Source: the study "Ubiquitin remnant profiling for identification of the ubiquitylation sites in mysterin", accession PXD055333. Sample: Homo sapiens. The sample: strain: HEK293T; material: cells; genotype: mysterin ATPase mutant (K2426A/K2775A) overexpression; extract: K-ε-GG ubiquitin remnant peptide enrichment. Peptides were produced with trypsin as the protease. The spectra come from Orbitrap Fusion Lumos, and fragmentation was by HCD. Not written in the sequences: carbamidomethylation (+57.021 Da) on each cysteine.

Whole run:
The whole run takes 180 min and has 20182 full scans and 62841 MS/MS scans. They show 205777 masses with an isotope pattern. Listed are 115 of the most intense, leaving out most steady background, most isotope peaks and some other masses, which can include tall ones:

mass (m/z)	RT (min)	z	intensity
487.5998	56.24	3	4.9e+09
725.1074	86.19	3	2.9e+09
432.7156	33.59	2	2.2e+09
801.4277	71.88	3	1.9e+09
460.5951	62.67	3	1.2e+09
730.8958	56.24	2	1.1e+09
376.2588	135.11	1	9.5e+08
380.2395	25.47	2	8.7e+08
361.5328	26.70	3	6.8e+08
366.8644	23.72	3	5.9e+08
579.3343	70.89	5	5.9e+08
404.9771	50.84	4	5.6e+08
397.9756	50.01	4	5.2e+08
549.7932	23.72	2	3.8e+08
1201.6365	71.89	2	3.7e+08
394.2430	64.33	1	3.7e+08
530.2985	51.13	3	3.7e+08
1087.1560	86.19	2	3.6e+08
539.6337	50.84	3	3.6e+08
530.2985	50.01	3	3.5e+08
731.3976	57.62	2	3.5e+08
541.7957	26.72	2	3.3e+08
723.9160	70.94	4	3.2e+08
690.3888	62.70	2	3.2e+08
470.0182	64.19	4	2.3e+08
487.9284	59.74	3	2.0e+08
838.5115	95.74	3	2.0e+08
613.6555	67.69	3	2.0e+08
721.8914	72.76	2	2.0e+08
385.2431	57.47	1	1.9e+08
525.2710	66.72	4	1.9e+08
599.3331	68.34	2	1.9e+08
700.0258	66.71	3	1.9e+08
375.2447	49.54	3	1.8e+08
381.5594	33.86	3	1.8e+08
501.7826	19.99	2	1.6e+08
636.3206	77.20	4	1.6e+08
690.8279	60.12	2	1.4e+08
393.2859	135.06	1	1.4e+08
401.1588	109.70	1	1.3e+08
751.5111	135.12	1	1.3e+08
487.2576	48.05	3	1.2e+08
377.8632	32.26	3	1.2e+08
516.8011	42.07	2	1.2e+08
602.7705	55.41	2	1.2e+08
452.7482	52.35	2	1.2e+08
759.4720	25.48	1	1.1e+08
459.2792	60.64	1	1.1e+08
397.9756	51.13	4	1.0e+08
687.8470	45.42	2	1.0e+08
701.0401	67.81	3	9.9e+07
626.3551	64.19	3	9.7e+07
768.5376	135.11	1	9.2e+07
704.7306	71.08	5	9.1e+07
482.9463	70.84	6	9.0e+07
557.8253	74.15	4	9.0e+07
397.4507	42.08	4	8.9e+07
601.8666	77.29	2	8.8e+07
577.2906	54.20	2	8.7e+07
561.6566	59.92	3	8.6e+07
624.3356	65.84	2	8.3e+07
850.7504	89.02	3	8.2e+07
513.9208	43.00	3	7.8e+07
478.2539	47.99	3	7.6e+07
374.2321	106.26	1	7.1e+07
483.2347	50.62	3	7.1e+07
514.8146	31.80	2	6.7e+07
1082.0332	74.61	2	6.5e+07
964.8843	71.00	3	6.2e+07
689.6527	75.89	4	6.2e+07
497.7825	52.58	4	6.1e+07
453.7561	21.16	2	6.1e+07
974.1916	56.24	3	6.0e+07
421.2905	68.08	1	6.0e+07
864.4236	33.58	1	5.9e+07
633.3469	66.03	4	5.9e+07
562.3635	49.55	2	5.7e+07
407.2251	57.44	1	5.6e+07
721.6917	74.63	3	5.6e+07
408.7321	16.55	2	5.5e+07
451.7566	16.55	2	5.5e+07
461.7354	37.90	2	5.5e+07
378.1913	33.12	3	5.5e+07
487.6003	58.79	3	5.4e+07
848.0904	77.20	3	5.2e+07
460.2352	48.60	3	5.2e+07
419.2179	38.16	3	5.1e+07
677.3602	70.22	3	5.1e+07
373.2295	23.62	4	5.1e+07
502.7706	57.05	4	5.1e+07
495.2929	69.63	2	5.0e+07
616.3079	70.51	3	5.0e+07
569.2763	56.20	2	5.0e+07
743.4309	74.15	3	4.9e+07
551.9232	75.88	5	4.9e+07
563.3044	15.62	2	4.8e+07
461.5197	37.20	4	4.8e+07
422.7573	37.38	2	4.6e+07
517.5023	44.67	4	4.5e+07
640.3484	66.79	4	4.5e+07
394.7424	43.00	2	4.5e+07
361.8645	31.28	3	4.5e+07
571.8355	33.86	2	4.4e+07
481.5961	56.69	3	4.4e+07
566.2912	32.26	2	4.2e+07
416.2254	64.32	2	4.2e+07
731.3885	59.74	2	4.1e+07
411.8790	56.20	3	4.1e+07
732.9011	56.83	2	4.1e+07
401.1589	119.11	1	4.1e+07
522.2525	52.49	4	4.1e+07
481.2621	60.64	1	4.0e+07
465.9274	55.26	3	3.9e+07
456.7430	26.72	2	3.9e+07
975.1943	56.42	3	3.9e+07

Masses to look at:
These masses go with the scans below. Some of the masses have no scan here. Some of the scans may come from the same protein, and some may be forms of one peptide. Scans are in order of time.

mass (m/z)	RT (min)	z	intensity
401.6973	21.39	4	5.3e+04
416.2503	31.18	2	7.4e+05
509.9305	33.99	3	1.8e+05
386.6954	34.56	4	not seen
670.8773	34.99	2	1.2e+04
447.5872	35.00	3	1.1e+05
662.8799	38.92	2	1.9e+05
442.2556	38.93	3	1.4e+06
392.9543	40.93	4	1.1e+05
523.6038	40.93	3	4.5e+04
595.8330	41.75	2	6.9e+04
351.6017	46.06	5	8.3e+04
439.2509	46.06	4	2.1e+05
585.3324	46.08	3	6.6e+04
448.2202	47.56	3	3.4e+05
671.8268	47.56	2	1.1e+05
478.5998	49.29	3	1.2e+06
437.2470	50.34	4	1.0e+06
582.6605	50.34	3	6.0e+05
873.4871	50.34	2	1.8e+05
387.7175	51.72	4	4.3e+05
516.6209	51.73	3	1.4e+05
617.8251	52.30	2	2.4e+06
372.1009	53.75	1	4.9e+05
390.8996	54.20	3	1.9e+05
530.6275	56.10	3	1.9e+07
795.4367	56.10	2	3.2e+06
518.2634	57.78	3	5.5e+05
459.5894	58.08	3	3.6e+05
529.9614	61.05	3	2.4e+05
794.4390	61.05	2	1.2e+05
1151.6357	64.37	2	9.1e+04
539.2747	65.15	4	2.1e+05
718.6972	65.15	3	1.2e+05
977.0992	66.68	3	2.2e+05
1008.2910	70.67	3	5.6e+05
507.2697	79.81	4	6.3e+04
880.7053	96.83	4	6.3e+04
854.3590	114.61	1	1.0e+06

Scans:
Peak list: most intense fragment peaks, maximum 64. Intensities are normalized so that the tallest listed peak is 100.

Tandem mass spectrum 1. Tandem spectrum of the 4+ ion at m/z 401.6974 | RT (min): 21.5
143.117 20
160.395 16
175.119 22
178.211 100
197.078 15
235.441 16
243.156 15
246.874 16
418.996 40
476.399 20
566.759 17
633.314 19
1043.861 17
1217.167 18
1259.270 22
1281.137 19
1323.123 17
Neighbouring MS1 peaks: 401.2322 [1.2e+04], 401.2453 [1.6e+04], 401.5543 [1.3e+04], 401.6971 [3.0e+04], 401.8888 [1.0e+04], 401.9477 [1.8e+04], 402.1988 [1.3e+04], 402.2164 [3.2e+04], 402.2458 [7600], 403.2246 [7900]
Fragment ions: no ion series assigned
Possible identities: unidentified

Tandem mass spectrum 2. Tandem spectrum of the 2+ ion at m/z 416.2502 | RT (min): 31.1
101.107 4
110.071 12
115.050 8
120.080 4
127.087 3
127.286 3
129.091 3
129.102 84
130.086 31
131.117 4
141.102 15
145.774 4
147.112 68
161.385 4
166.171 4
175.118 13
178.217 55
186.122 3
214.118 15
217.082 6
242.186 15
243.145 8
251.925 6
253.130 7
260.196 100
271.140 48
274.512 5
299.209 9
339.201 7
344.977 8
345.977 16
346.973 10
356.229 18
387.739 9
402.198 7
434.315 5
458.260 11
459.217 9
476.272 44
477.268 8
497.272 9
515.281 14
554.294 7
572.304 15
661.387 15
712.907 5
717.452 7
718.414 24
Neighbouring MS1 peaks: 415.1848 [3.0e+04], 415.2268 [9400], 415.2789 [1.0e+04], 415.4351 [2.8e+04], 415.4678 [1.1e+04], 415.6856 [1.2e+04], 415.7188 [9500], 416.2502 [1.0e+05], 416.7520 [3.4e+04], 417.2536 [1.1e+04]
Fragment ions: no ion series assigned
Possible identities: no reliable match

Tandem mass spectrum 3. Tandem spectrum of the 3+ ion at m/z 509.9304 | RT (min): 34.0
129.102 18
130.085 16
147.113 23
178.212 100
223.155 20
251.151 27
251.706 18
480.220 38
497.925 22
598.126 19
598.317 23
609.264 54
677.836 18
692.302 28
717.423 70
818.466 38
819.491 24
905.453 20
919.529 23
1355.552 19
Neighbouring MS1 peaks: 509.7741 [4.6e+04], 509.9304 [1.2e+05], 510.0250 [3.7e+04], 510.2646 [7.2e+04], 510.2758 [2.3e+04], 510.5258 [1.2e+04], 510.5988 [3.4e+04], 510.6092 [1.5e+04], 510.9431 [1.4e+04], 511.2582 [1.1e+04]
Fragment ions:
* 129.102 = y1-H2O
* 130.085 = y1-NH3
* 147.113 = y1
* 223.155 = a2
* 251.151 = b2
* 480.220 = b4
* 609.264 = b5
* 692.302 = b6-H2O
* 717.423 = y5
* 818.466 = y6
* 919.529 = y7
Possible identities:
  HLNDETTSK[+114.0429]QIK, probability 99%

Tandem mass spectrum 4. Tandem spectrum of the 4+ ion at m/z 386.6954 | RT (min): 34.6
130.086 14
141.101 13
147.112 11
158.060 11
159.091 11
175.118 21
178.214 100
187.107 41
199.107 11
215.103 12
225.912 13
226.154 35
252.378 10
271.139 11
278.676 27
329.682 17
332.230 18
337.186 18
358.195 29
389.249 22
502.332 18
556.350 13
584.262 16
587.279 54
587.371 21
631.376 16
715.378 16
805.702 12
Fragment ions:
* 130.086 = y1-NH3
* 147.112 = y1
* 226.154 = b2
* 337.186 = b3-H2O
* 389.249 = y2
* 502.332 = y3
* 584.262 = b5
* 631.376 = y4
Possible identities:
  KPENDDDVEIK[+114.0429]K, probability 99%

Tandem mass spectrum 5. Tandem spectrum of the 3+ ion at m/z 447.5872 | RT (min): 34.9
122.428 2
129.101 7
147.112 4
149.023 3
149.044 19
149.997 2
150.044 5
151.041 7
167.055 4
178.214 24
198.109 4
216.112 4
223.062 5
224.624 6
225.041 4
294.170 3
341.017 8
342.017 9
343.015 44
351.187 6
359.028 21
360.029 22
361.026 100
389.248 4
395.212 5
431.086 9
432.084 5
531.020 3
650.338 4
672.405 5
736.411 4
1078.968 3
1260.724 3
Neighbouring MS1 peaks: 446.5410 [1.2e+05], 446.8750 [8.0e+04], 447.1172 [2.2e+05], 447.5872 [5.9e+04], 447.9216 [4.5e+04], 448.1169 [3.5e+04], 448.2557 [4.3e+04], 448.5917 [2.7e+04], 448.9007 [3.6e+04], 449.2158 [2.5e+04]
Fragment ions:
* 129.101 = y1-H2O
* 147.112 = y1
* 198.109 = b3^2
* 294.170 = b2
* 395.212 = b3
* 672.405 = y5-CH4SO
* 736.411 = y5
Possible identities:
  RHTPLSK[+114.0429]LM[+15.9949]K, probability 90%

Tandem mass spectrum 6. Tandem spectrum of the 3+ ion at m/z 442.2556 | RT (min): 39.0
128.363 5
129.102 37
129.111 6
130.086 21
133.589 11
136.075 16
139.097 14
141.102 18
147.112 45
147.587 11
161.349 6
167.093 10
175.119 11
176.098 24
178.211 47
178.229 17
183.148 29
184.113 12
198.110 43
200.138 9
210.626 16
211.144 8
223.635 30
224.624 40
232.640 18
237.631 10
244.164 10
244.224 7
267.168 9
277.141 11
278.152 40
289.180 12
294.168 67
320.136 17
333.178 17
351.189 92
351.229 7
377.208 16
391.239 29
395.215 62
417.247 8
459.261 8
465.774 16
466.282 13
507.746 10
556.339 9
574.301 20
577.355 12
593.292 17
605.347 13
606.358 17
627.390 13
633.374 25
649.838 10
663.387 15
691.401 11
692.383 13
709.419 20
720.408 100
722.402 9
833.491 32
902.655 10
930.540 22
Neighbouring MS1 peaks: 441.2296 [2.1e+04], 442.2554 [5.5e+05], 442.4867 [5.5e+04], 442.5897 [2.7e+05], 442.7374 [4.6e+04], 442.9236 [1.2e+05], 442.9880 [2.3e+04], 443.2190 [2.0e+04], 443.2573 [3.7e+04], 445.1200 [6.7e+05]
Relative to scan 5, this peptide measures about 15.99 Da lighter. The peaks in common include that scan's b2, b3, b3^2 and y1. Shifted by that mass: scan 5's y5 to 720.408.
Fragment ions:
* 129.102 = y1-H2O
* 130.086 = y1-NH3
* 147.112 = y1
* 147.587 = b2^2
* 183.148 = int. PL-CO
* 198.110 = b3^2
* 211.144 = int. PL
* 237.631 = b4-H2O^2
* 277.141 = b2-NH3
* 278.152 = y2
* 294.168 = b2
* 377.208 = b3-H2O
* 391.239 = y3
* 395.215 = b3
* 417.247 = y6^2
* 465.774 = y7^2
* 574.301 = int. SK[+114.0429]LM
* 577.355 = a5
* 605.347 = b5
* 633.374 = y4
* 692.383 = b6
* 720.408 = y5
* 833.491 = y6
* 930.540 = y7
Possible identities:
  RHTPLSK[+114.0429]LMK, probability 99%

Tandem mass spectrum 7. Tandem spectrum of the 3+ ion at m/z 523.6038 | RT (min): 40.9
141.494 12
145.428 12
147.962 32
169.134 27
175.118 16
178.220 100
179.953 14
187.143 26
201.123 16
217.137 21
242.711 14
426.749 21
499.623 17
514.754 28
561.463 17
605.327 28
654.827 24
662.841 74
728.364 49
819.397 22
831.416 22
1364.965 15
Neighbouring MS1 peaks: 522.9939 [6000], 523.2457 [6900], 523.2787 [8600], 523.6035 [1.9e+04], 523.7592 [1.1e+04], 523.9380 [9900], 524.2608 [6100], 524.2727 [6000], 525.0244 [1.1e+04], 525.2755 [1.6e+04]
Fragment ions:
* 175.118 = y1
* 217.137 = a2
* 426.749 = y6^2
* 605.327 = y9^2
* 662.841 = y10^2
* 728.364 = y11^2
Possible identities:
  LMDIEDAK[+114.0429]AHRR, probability 90%

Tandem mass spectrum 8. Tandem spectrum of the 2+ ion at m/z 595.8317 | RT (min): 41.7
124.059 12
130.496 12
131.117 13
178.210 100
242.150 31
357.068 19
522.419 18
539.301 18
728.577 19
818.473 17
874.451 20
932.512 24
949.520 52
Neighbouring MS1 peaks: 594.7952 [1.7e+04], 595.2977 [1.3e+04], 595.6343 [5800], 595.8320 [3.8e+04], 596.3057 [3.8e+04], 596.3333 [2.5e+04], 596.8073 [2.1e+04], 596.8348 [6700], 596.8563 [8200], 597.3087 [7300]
Fragment ions:
* 242.150 = b2
* 818.473 = y6
* 949.520 = y7
Possible identities:
  IQMK[+114.0429]TLTNK, probability 80%
  IQMKTLTNK[+114.0429], probability 10%

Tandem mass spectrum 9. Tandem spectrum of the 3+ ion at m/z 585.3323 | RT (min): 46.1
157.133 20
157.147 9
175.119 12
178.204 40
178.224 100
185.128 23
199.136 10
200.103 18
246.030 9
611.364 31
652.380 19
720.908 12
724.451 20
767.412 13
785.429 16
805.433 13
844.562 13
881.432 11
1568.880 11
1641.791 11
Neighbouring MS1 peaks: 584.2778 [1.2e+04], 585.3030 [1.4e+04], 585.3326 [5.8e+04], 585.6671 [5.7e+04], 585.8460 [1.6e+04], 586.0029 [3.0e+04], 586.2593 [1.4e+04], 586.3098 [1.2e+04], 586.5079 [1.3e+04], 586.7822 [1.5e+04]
Fragment ions:
* 157.133 = a2
* 175.119 = y1
* 185.128 = b2
* 611.364 = y5
* 652.380 = y10^2
* 720.908 = y11^2
* 724.451 = y6
* 785.429 = y12^2
Possible identities:
  ALEHLHSK[+114.0429]LSVIHR, probability 90%

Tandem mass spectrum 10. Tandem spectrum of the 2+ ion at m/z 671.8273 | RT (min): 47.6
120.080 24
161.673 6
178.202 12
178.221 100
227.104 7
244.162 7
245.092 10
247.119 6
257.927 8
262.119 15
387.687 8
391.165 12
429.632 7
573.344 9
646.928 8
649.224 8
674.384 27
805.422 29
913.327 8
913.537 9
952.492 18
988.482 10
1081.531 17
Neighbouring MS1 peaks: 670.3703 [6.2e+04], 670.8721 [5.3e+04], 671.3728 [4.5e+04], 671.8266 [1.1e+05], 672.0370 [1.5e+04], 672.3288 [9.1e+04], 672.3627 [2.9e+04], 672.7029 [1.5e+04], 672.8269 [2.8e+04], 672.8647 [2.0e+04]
Fragment ions:
* 120.080 = F immonium
* 244.162 = y2
* 245.092 = b2-NH3
* 262.119 = b2
* 391.165 = b3
* 573.344 = y4
* 674.384 = y5
* 805.422 = y6
* 952.492 = y7
* 1081.531 = y8
Possible identities:
  FNEFMTSK[+114.0429]PK, probability 95%

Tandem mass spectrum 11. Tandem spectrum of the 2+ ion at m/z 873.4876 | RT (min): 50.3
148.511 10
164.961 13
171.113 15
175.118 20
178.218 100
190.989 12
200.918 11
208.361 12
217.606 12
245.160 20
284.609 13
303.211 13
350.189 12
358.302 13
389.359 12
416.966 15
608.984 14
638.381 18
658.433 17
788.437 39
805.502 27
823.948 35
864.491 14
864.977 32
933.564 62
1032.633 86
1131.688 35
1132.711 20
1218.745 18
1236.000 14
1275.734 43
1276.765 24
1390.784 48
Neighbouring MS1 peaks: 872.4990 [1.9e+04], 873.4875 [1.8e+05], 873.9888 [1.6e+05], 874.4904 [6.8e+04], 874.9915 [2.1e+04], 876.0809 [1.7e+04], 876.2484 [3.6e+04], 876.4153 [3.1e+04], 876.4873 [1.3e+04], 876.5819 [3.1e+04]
Fragment ions:
* 171.113 = b2
* 175.118 = y1
* 303.211 = y2
* 638.381 = y10^2
* 658.433 = y4
* 788.437 = y13^2
* 805.502 = y5
* 823.948 = y14^2
* 864.491 = p-H2O^2
* 864.977 = p-NH3^2
* 933.564 = y6
* 1032.633 = y7
* 1131.688 = y8
* 1218.745 = y9
* 1275.734 = y10
* 1390.784 = y11
Possible identities:
  VAGQDGSVVQFK[+114.0429]IKR, probability 85%
  VAGQDGSVVQFKIK[+114.0429]R, probability 15%

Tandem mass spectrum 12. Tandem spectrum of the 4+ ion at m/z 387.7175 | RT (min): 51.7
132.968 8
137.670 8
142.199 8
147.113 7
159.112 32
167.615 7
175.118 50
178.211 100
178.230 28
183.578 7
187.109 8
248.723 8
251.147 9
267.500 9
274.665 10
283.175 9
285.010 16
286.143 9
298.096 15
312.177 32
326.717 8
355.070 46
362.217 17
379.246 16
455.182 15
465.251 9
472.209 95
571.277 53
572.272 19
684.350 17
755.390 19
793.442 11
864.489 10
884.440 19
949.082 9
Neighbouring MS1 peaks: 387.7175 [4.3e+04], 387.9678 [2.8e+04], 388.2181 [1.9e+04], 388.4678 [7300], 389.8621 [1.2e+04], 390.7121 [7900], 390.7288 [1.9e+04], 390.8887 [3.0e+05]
Fragment ions:
* 159.112 = int. VS-CO
* 175.118 = y1
* 187.109 = int. VS
* 274.665 = b5-NH3^2
* 283.175 = b5^2
* 286.143 = y4^2
* 298.096 = int. CH
* 312.177 = y2
* 362.217 = b3-NH3
* 379.246 = b3
* 455.182 = y3-NH3
* 472.209 = y3
* 571.277 = y4
* 684.350 = y5
* 755.390 = y6
* 793.442 = b7
* 864.489 = b8
* 884.440 = y7
Possible identities:
  KLHVSVEALVCHR, probability 99%

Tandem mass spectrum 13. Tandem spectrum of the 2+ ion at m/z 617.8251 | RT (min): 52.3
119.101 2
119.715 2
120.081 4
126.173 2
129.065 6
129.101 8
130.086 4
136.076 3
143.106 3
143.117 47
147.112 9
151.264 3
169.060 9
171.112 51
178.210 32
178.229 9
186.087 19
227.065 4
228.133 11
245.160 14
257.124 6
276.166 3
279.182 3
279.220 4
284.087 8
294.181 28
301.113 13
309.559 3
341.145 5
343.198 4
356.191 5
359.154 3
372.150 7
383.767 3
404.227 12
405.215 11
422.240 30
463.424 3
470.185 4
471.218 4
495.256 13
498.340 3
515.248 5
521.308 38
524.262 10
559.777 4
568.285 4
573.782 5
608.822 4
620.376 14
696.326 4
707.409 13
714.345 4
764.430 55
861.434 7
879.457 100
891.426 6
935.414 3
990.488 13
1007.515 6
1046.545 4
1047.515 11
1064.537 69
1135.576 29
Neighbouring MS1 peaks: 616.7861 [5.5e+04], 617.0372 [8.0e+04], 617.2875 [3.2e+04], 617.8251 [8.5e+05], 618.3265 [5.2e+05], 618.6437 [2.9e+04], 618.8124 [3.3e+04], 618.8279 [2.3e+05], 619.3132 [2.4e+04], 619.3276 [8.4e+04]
Compared with scan 11, this peptide measures about 511.33 Da lighter. Recurring here: that scan's b2. Shifted by that mass: that scan's y4 to 147.112 (y1 here), y5 to 294.181 (y2 here), y6 to 422.240 (y3 here), y7 to 521.308 (y4 here), y8 to 620.376 (y5 here).
Fragment ions:
* 120.081 = F immonium
* 129.065 = int. AG
* 129.101 = y1-H2O
* 130.086 = y1-NH3
* 143.117 = a2
* 147.112 = y1
* 171.112 = b2
* 186.087 = int. GQ
* 228.133 = b3
* 257.124 = int. AGQ
* 294.181 = y2
* 301.113 = int. GQD
* 343.198 = int. GSVV
* 356.191 = b4
* 359.154 = int. DGSV
* 372.150 = int. AGQD
* 404.227 = y3-H2O
* 405.215 = y3-NH3
* 422.240 = y3
* 471.218 = b5
* 495.256 = y9-H2O^2
* 521.308 = y4
* 524.262 = y10-NH3^2
* 559.777 = y11-NH3^2
* 568.285 = y11^2
* 608.822 = p-H2O^2
* 620.376 = y5
* 696.326 = b8-H2O
* 707.409 = y6
* 714.345 = b8
* 764.430 = y7
* 879.457 = y8
* 990.488 = y9-NH3
* 1007.515 = y9
* 1047.515 = y10-NH3
* 1064.537 = y10
* 1135.576 = y11
Possible identities:
  VAGQDGSVVQFK, probability 99%

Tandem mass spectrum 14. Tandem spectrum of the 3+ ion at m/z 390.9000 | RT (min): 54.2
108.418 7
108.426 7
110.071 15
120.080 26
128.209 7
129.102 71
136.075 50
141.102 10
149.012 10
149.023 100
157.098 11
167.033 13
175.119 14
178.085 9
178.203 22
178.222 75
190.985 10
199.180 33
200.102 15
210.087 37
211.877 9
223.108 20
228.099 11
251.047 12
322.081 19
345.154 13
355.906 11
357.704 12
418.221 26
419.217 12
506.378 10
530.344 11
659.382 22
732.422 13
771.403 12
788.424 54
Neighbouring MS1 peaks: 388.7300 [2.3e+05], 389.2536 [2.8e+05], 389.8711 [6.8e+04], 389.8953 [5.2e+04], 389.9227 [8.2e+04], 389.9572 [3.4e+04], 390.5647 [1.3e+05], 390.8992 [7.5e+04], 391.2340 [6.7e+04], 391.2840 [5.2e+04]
Fragment ions:
* 129.102 = a2
* 157.098 = b2
* 175.119 = y1
* 530.344 = y3
* 659.382 = y4
* 771.403 = y5-NH3
* 788.424 = y5
Possible identities:
  GVLLEEK[+114.0429]LR, probability 99%

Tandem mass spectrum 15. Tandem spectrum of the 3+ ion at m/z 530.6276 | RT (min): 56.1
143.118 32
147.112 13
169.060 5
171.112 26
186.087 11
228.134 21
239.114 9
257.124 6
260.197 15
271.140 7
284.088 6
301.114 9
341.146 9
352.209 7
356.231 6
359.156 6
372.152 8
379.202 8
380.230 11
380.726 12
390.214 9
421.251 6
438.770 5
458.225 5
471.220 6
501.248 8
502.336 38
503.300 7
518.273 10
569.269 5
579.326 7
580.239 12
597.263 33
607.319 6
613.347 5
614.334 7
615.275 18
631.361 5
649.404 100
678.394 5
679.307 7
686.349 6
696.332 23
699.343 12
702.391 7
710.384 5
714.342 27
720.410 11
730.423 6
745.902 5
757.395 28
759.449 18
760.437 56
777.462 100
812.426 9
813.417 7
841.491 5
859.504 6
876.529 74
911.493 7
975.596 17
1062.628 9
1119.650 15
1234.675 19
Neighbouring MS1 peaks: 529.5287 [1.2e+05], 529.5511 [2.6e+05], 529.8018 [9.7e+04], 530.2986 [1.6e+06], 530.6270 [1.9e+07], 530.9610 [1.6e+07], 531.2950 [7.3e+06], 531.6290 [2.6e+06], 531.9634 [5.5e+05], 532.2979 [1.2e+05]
Compared with scan 11, the neutral mass is about 156.10 Da lighter. The peaks in common include that scan's b2. Shifted by that mass: that scan's y2 to 147.112 (y1 here), y4 to 502.336 (y3 here), y5 to 649.404 (y4 here), y6 to 777.462 (y5 here), y7 to 876.529 (y6 here).
Fragment ions:
* 143.118 = a2
* 147.112 = y1
* 171.112 = b2
* 186.087 = int. GQ
* 228.134 = b3
* 257.124 = int. AGQ
* 260.197 = y2
* 301.114 = int. GQD
* 356.231 = int. K[+114.0429]I
* 359.156 = int. DGSV
* 372.152 = int. AGQD
* 380.726 = y5-NH3^2
* 390.214 = int. FK[+114.0429]
* 438.770 = y6^2
* 471.220 = b5
* 502.336 = y3
* 503.300 = int. FK[+114.0429]I
* 518.273 = int. QFK[+114.0429]
* 597.263 = b7-H2O
* 615.275 = b7
* 631.361 = int. QFK[+114.0429]I
* 649.404 = y4
* 686.349 = a8
* 696.332 = b8-H2O
* 710.384 = y12^2
* 714.342 = b8
* 745.902 = y13^2
* 760.437 = y5-NH3
* 777.462 = y5
* 813.417 = b9
* 859.504 = y6-NH3
* 876.529 = y6
* 975.596 = y7
* 1062.628 = y8
* 1119.650 = y9
* 1234.675 = y10
Possible identities:
  VAGQDGSVVQFK[+114.0429]IK, probability 99%

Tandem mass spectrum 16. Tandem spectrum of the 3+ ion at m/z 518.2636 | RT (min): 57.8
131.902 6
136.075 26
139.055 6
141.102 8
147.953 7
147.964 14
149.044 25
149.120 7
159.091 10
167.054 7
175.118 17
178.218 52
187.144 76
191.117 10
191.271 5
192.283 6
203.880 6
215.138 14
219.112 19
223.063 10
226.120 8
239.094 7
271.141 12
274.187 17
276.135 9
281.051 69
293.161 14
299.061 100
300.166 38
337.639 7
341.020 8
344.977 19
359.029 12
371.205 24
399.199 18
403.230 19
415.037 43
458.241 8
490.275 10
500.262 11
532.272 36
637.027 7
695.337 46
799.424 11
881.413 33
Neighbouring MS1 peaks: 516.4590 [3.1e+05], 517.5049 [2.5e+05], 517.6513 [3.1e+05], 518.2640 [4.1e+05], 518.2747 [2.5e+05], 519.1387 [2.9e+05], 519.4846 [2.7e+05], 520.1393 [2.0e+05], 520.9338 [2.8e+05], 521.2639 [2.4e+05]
Fragment ions:
* 136.075 = Y immonium
* 159.091 = W immonium
* 175.118 = y1
* 187.144 = a2
* 215.138 = b2
* 274.187 = y2
* 403.230 = y3
* 532.272 = y4
* 695.337 = y5
* 881.413 = y6
Possible identities:
  TLTNK[+114.0429]WYEEVR, probability 99%

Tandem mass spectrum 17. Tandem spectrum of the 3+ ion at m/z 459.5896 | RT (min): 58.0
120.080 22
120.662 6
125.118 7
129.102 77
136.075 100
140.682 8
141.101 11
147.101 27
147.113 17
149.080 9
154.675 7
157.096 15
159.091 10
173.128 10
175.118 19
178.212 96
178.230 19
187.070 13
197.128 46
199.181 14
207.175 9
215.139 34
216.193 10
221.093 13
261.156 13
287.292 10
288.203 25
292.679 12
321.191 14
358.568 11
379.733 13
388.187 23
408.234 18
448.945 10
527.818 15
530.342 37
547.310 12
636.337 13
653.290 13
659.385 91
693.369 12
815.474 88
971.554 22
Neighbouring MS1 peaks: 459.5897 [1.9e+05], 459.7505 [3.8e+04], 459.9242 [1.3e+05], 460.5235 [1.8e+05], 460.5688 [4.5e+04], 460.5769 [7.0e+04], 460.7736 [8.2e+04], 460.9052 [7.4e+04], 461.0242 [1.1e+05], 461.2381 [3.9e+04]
Fragment ions:
* 129.102 = int. GV-CO
* 136.075 = Y immonium
* 157.096 = int. GV
* 175.118 = y1
* 215.139 = a2
* 221.093 = int. YG
* 288.203 = y2
* 321.191 = y4-H2O^2
* 379.733 = y5^2
* 388.187 = b3-H2O
* 408.234 = y6^2
* 530.342 = y3
* 659.385 = y4
* 815.474 = y6
* 971.554 = y8
Possible identities:
  ELYGVGVEK[+114.0429]LR, probability 99%

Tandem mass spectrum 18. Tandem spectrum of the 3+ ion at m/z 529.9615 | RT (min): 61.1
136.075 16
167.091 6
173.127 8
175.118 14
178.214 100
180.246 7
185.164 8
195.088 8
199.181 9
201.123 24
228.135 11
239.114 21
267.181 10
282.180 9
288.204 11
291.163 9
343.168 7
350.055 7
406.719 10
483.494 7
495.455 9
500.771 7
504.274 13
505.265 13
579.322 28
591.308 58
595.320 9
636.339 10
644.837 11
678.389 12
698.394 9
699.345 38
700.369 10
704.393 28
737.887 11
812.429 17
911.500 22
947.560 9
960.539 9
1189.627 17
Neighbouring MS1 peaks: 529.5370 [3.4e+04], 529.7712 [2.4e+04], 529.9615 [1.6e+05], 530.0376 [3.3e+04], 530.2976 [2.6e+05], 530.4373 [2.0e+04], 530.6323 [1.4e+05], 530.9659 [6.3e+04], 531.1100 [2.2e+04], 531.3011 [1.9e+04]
Fragment ions:
* 173.127 = a2
* 175.118 = y1
* 201.123 = b2
* 282.180 = b3-H2O
* 288.204 = y2
* 504.274 = y4
* 591.308 = y5
* 595.320 = y9^2
* 636.339 = y10-NH3^2
* 644.837 = y10^2
* 704.393 = y6
* 737.887 = y12^2
* 1189.627 = y9
Possible identities:
  LSVVDQK[+114.0429]LSSEIR, probability 99%

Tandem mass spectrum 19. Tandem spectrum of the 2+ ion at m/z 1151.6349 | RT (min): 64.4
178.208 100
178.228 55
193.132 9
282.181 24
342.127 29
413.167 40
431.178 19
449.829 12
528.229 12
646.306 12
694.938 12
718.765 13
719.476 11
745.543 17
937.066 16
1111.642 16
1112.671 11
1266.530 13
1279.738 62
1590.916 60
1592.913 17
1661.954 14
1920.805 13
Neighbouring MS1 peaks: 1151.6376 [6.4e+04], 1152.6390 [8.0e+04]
Fragment ions:
* 282.181 = int. APL
* 342.127 = b3-H2O
* 413.167 = b4-H2O
* 431.178 = b4
* 528.229 = b5
* 1111.642 = y9
* 1279.738 = y11
* 1590.916 = y14
* 1661.954 = y15
Possible identities:
  [+42.0106]-SETAPLAPTIPAPAEK[+114.0429]TPVKK, probability 45%
  [+42.0106]-SETAPLAPTIPAPAEKTPVK[+114.0429]K, probability 40%

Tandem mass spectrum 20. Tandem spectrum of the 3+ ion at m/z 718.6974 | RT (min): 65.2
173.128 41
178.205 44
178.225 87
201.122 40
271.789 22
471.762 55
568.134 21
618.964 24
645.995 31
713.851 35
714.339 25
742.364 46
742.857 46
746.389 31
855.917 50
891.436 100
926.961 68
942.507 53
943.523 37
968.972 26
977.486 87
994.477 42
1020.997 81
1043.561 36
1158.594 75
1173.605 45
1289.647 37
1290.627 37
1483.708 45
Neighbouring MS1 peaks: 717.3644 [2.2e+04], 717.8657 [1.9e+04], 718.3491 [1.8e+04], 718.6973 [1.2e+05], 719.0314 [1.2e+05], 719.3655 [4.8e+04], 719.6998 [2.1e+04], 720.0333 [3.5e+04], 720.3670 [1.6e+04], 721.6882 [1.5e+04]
Fragment ions:
* 173.128 = a2
* 201.122 = b2
* 471.762 = y6^2
* 713.851 = y10^2
* 742.364 = y11^2
* 855.917 = y13^2
* 891.436 = y14^2
* 926.961 = y15^2
* 942.507 = y6
* 968.972 = y16-NH3^2
* 977.486 = y16^2
* 1020.997 = y17^2
* 1043.561 = y7
* 1158.594 = y8
* 1289.647 = y9
* 1483.708 = y11
Possible identities:
  LSTAANIGHMDTPK[+114.0429]ELWR, probability 99%

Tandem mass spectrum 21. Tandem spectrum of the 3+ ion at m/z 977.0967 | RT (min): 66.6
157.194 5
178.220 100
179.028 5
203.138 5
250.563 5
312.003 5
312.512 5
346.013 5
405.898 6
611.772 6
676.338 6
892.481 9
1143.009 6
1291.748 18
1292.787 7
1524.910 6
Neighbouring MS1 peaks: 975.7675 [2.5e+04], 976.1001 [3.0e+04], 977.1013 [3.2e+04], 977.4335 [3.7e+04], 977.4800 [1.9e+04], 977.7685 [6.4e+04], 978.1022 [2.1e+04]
Fragment ions: no ion series assigned
Possible identities: unassigned

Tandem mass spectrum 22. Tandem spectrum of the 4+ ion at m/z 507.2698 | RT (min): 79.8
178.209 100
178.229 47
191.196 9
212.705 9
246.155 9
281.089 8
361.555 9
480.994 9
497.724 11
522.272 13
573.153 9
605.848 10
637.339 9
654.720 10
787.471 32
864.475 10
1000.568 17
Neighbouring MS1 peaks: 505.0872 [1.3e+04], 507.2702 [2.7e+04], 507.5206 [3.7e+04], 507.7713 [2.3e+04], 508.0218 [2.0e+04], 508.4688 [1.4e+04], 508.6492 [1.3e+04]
Fragment ions:
* 246.155 = y2
* 522.272 = y4
* 605.848 = b9^2
* 1000.568 = b7
Possible identities:
  K[+114.0429]LRPLYDIPYMFEAR, probability 90%

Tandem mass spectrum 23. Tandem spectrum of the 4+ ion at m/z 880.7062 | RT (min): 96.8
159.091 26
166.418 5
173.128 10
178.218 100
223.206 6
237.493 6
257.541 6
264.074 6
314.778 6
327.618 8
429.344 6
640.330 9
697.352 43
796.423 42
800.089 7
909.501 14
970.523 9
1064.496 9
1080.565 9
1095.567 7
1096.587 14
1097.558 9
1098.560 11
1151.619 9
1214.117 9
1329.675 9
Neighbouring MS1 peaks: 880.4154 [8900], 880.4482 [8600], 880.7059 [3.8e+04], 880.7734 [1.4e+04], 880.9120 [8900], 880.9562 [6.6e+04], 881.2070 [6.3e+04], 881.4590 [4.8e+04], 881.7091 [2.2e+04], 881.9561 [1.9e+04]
Fragment ions:
* 159.091 = W immonium
* 173.128 = a2
* 640.330 = y6
* 697.352 = y7
* 796.423 = y8
* 909.501 = y9
* 970.523 = b8
* 1095.567 = y10
* 1096.587 = y20^2
* 1151.619 = y21-H2O^2
Possible identities:
  SLDDALK[+114.0429]LTEQPELANKVDMVWIVGGSSVYK, probability 60%

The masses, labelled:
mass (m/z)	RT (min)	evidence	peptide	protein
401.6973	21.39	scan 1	not assigned	-
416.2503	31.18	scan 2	not assigned	-
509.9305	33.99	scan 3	HLNDETTSK[+114.0429]QIK	CYRIB
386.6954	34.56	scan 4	KPENDDDVEIK[+114.0429]K	SLC39A6
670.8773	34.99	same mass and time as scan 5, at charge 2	RHTPLSK[+114.0429]LM[+15.9949]K	SUMO2 (or a close relative)
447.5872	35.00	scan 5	RHTPLSK[+114.0429]LM[+15.9949]K	SUMO2 (or a close relative)
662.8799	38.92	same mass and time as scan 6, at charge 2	RHTPLSK[+114.0429]LMK	SUMO2 (or a close relative)
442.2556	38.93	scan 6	RHTPLSK[+114.0429]LMK	SUMO2 (or a close relative)
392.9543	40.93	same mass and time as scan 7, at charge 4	LMDIEDAK[+114.0429]AHRR	SLC9A8
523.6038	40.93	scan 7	LMDIEDAK[+114.0429]AHRR	SLC9A8
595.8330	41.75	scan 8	IQMK[+114.0429]TLTNK (site uncertain)	SLC9A8
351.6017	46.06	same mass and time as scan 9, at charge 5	ALEHLHSK[+114.0429]LSVIHR	MAP2K3 (or a close relative)
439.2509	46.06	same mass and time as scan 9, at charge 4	ALEHLHSK[+114.0429]LSVIHR	MAP2K3 (or a close relative)
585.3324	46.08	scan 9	ALEHLHSK[+114.0429]LSVIHR	MAP2K3 (or a close relative)
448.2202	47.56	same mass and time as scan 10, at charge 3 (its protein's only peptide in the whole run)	FNEFMTSK[+114.0429]PK	FNBP1 (rests on one peptide)
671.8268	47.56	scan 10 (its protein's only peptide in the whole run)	FNEFMTSK[+114.0429]PK	FNBP1 (rests on one peptide)
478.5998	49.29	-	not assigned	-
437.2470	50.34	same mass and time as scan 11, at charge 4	VAGQDGSVVQFK[+114.0429]IKR (site uncertain)	SUMO2 (or a close relative)
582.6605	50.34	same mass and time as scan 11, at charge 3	VAGQDGSVVQFK[+114.0429]IKR (site uncertain)	SUMO2 (or a close relative)
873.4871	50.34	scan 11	VAGQDGSVVQFK[+114.0429]IKR (site uncertain)	SUMO2 (or a close relative)
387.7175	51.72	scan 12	KLHVSVEALVCHR	SNX2
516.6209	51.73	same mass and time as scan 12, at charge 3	KLHVSVEALVCHR	SNX2
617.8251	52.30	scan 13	VAGQDGSVVQFK	SUMO2 (or a close relative)
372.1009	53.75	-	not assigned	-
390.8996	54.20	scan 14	GVLLEEK[+114.0429]LR	MICALL1
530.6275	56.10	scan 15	VAGQDGSVVQFK[+114.0429]IK	SUMO2 (or a close relative)
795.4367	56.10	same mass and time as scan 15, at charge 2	VAGQDGSVVQFK[+114.0429]IK	SUMO2 (or a close relative)
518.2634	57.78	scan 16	TLTNK[+114.0429]WYEEVR	SLC9A8
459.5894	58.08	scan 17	ELYGVGVEK[+114.0429]LR	RFC3
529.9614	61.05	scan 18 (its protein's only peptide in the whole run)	LSVVDQK[+114.0429]LSSEIR	UTP3 (rests on one peptide)
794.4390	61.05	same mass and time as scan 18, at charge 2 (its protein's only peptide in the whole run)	LSVVDQK[+114.0429]LSSEIR	UTP3 (rests on one peptide)
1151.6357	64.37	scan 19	[+42.0106]-SETAPLAPTIPAPAEK[+114.0429]TPVKK (site uncertain)	H1-3
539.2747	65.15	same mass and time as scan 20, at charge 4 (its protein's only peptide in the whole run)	LSTAANIGHMDTPK[+114.0429]ELWR	SLC41A1 (rests on one peptide)
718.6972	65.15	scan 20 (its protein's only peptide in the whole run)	LSTAANIGHMDTPK[+114.0429]ELWR	SLC41A1 (rests on one peptide)
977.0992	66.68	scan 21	not assigned	-
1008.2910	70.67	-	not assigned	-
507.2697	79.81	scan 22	K[+114.0429]LRPLYDIPYMFEAR	SND1
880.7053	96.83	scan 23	SLDDALK[+114.0429]LTEQPELANKVDMVWIVGGSSVYK (uncertain)	DHFR, if the peptide is right
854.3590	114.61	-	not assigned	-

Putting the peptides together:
- Scans 5, 6, 11, 13 and 15: 4 peptides of Small ubiquitin-related modifier 2 (SUMO2, P61956). These scans cover residues 22-45 of its 95 residues. Each could also come from a close relative.
- Scans 7, 8 and 16: 3 peptides of Sodium/hydrogen exchanger 8 (SLC9A8, Q9Y2E8). These scans cover residues 473-484 and 553-567 of its 581 residues.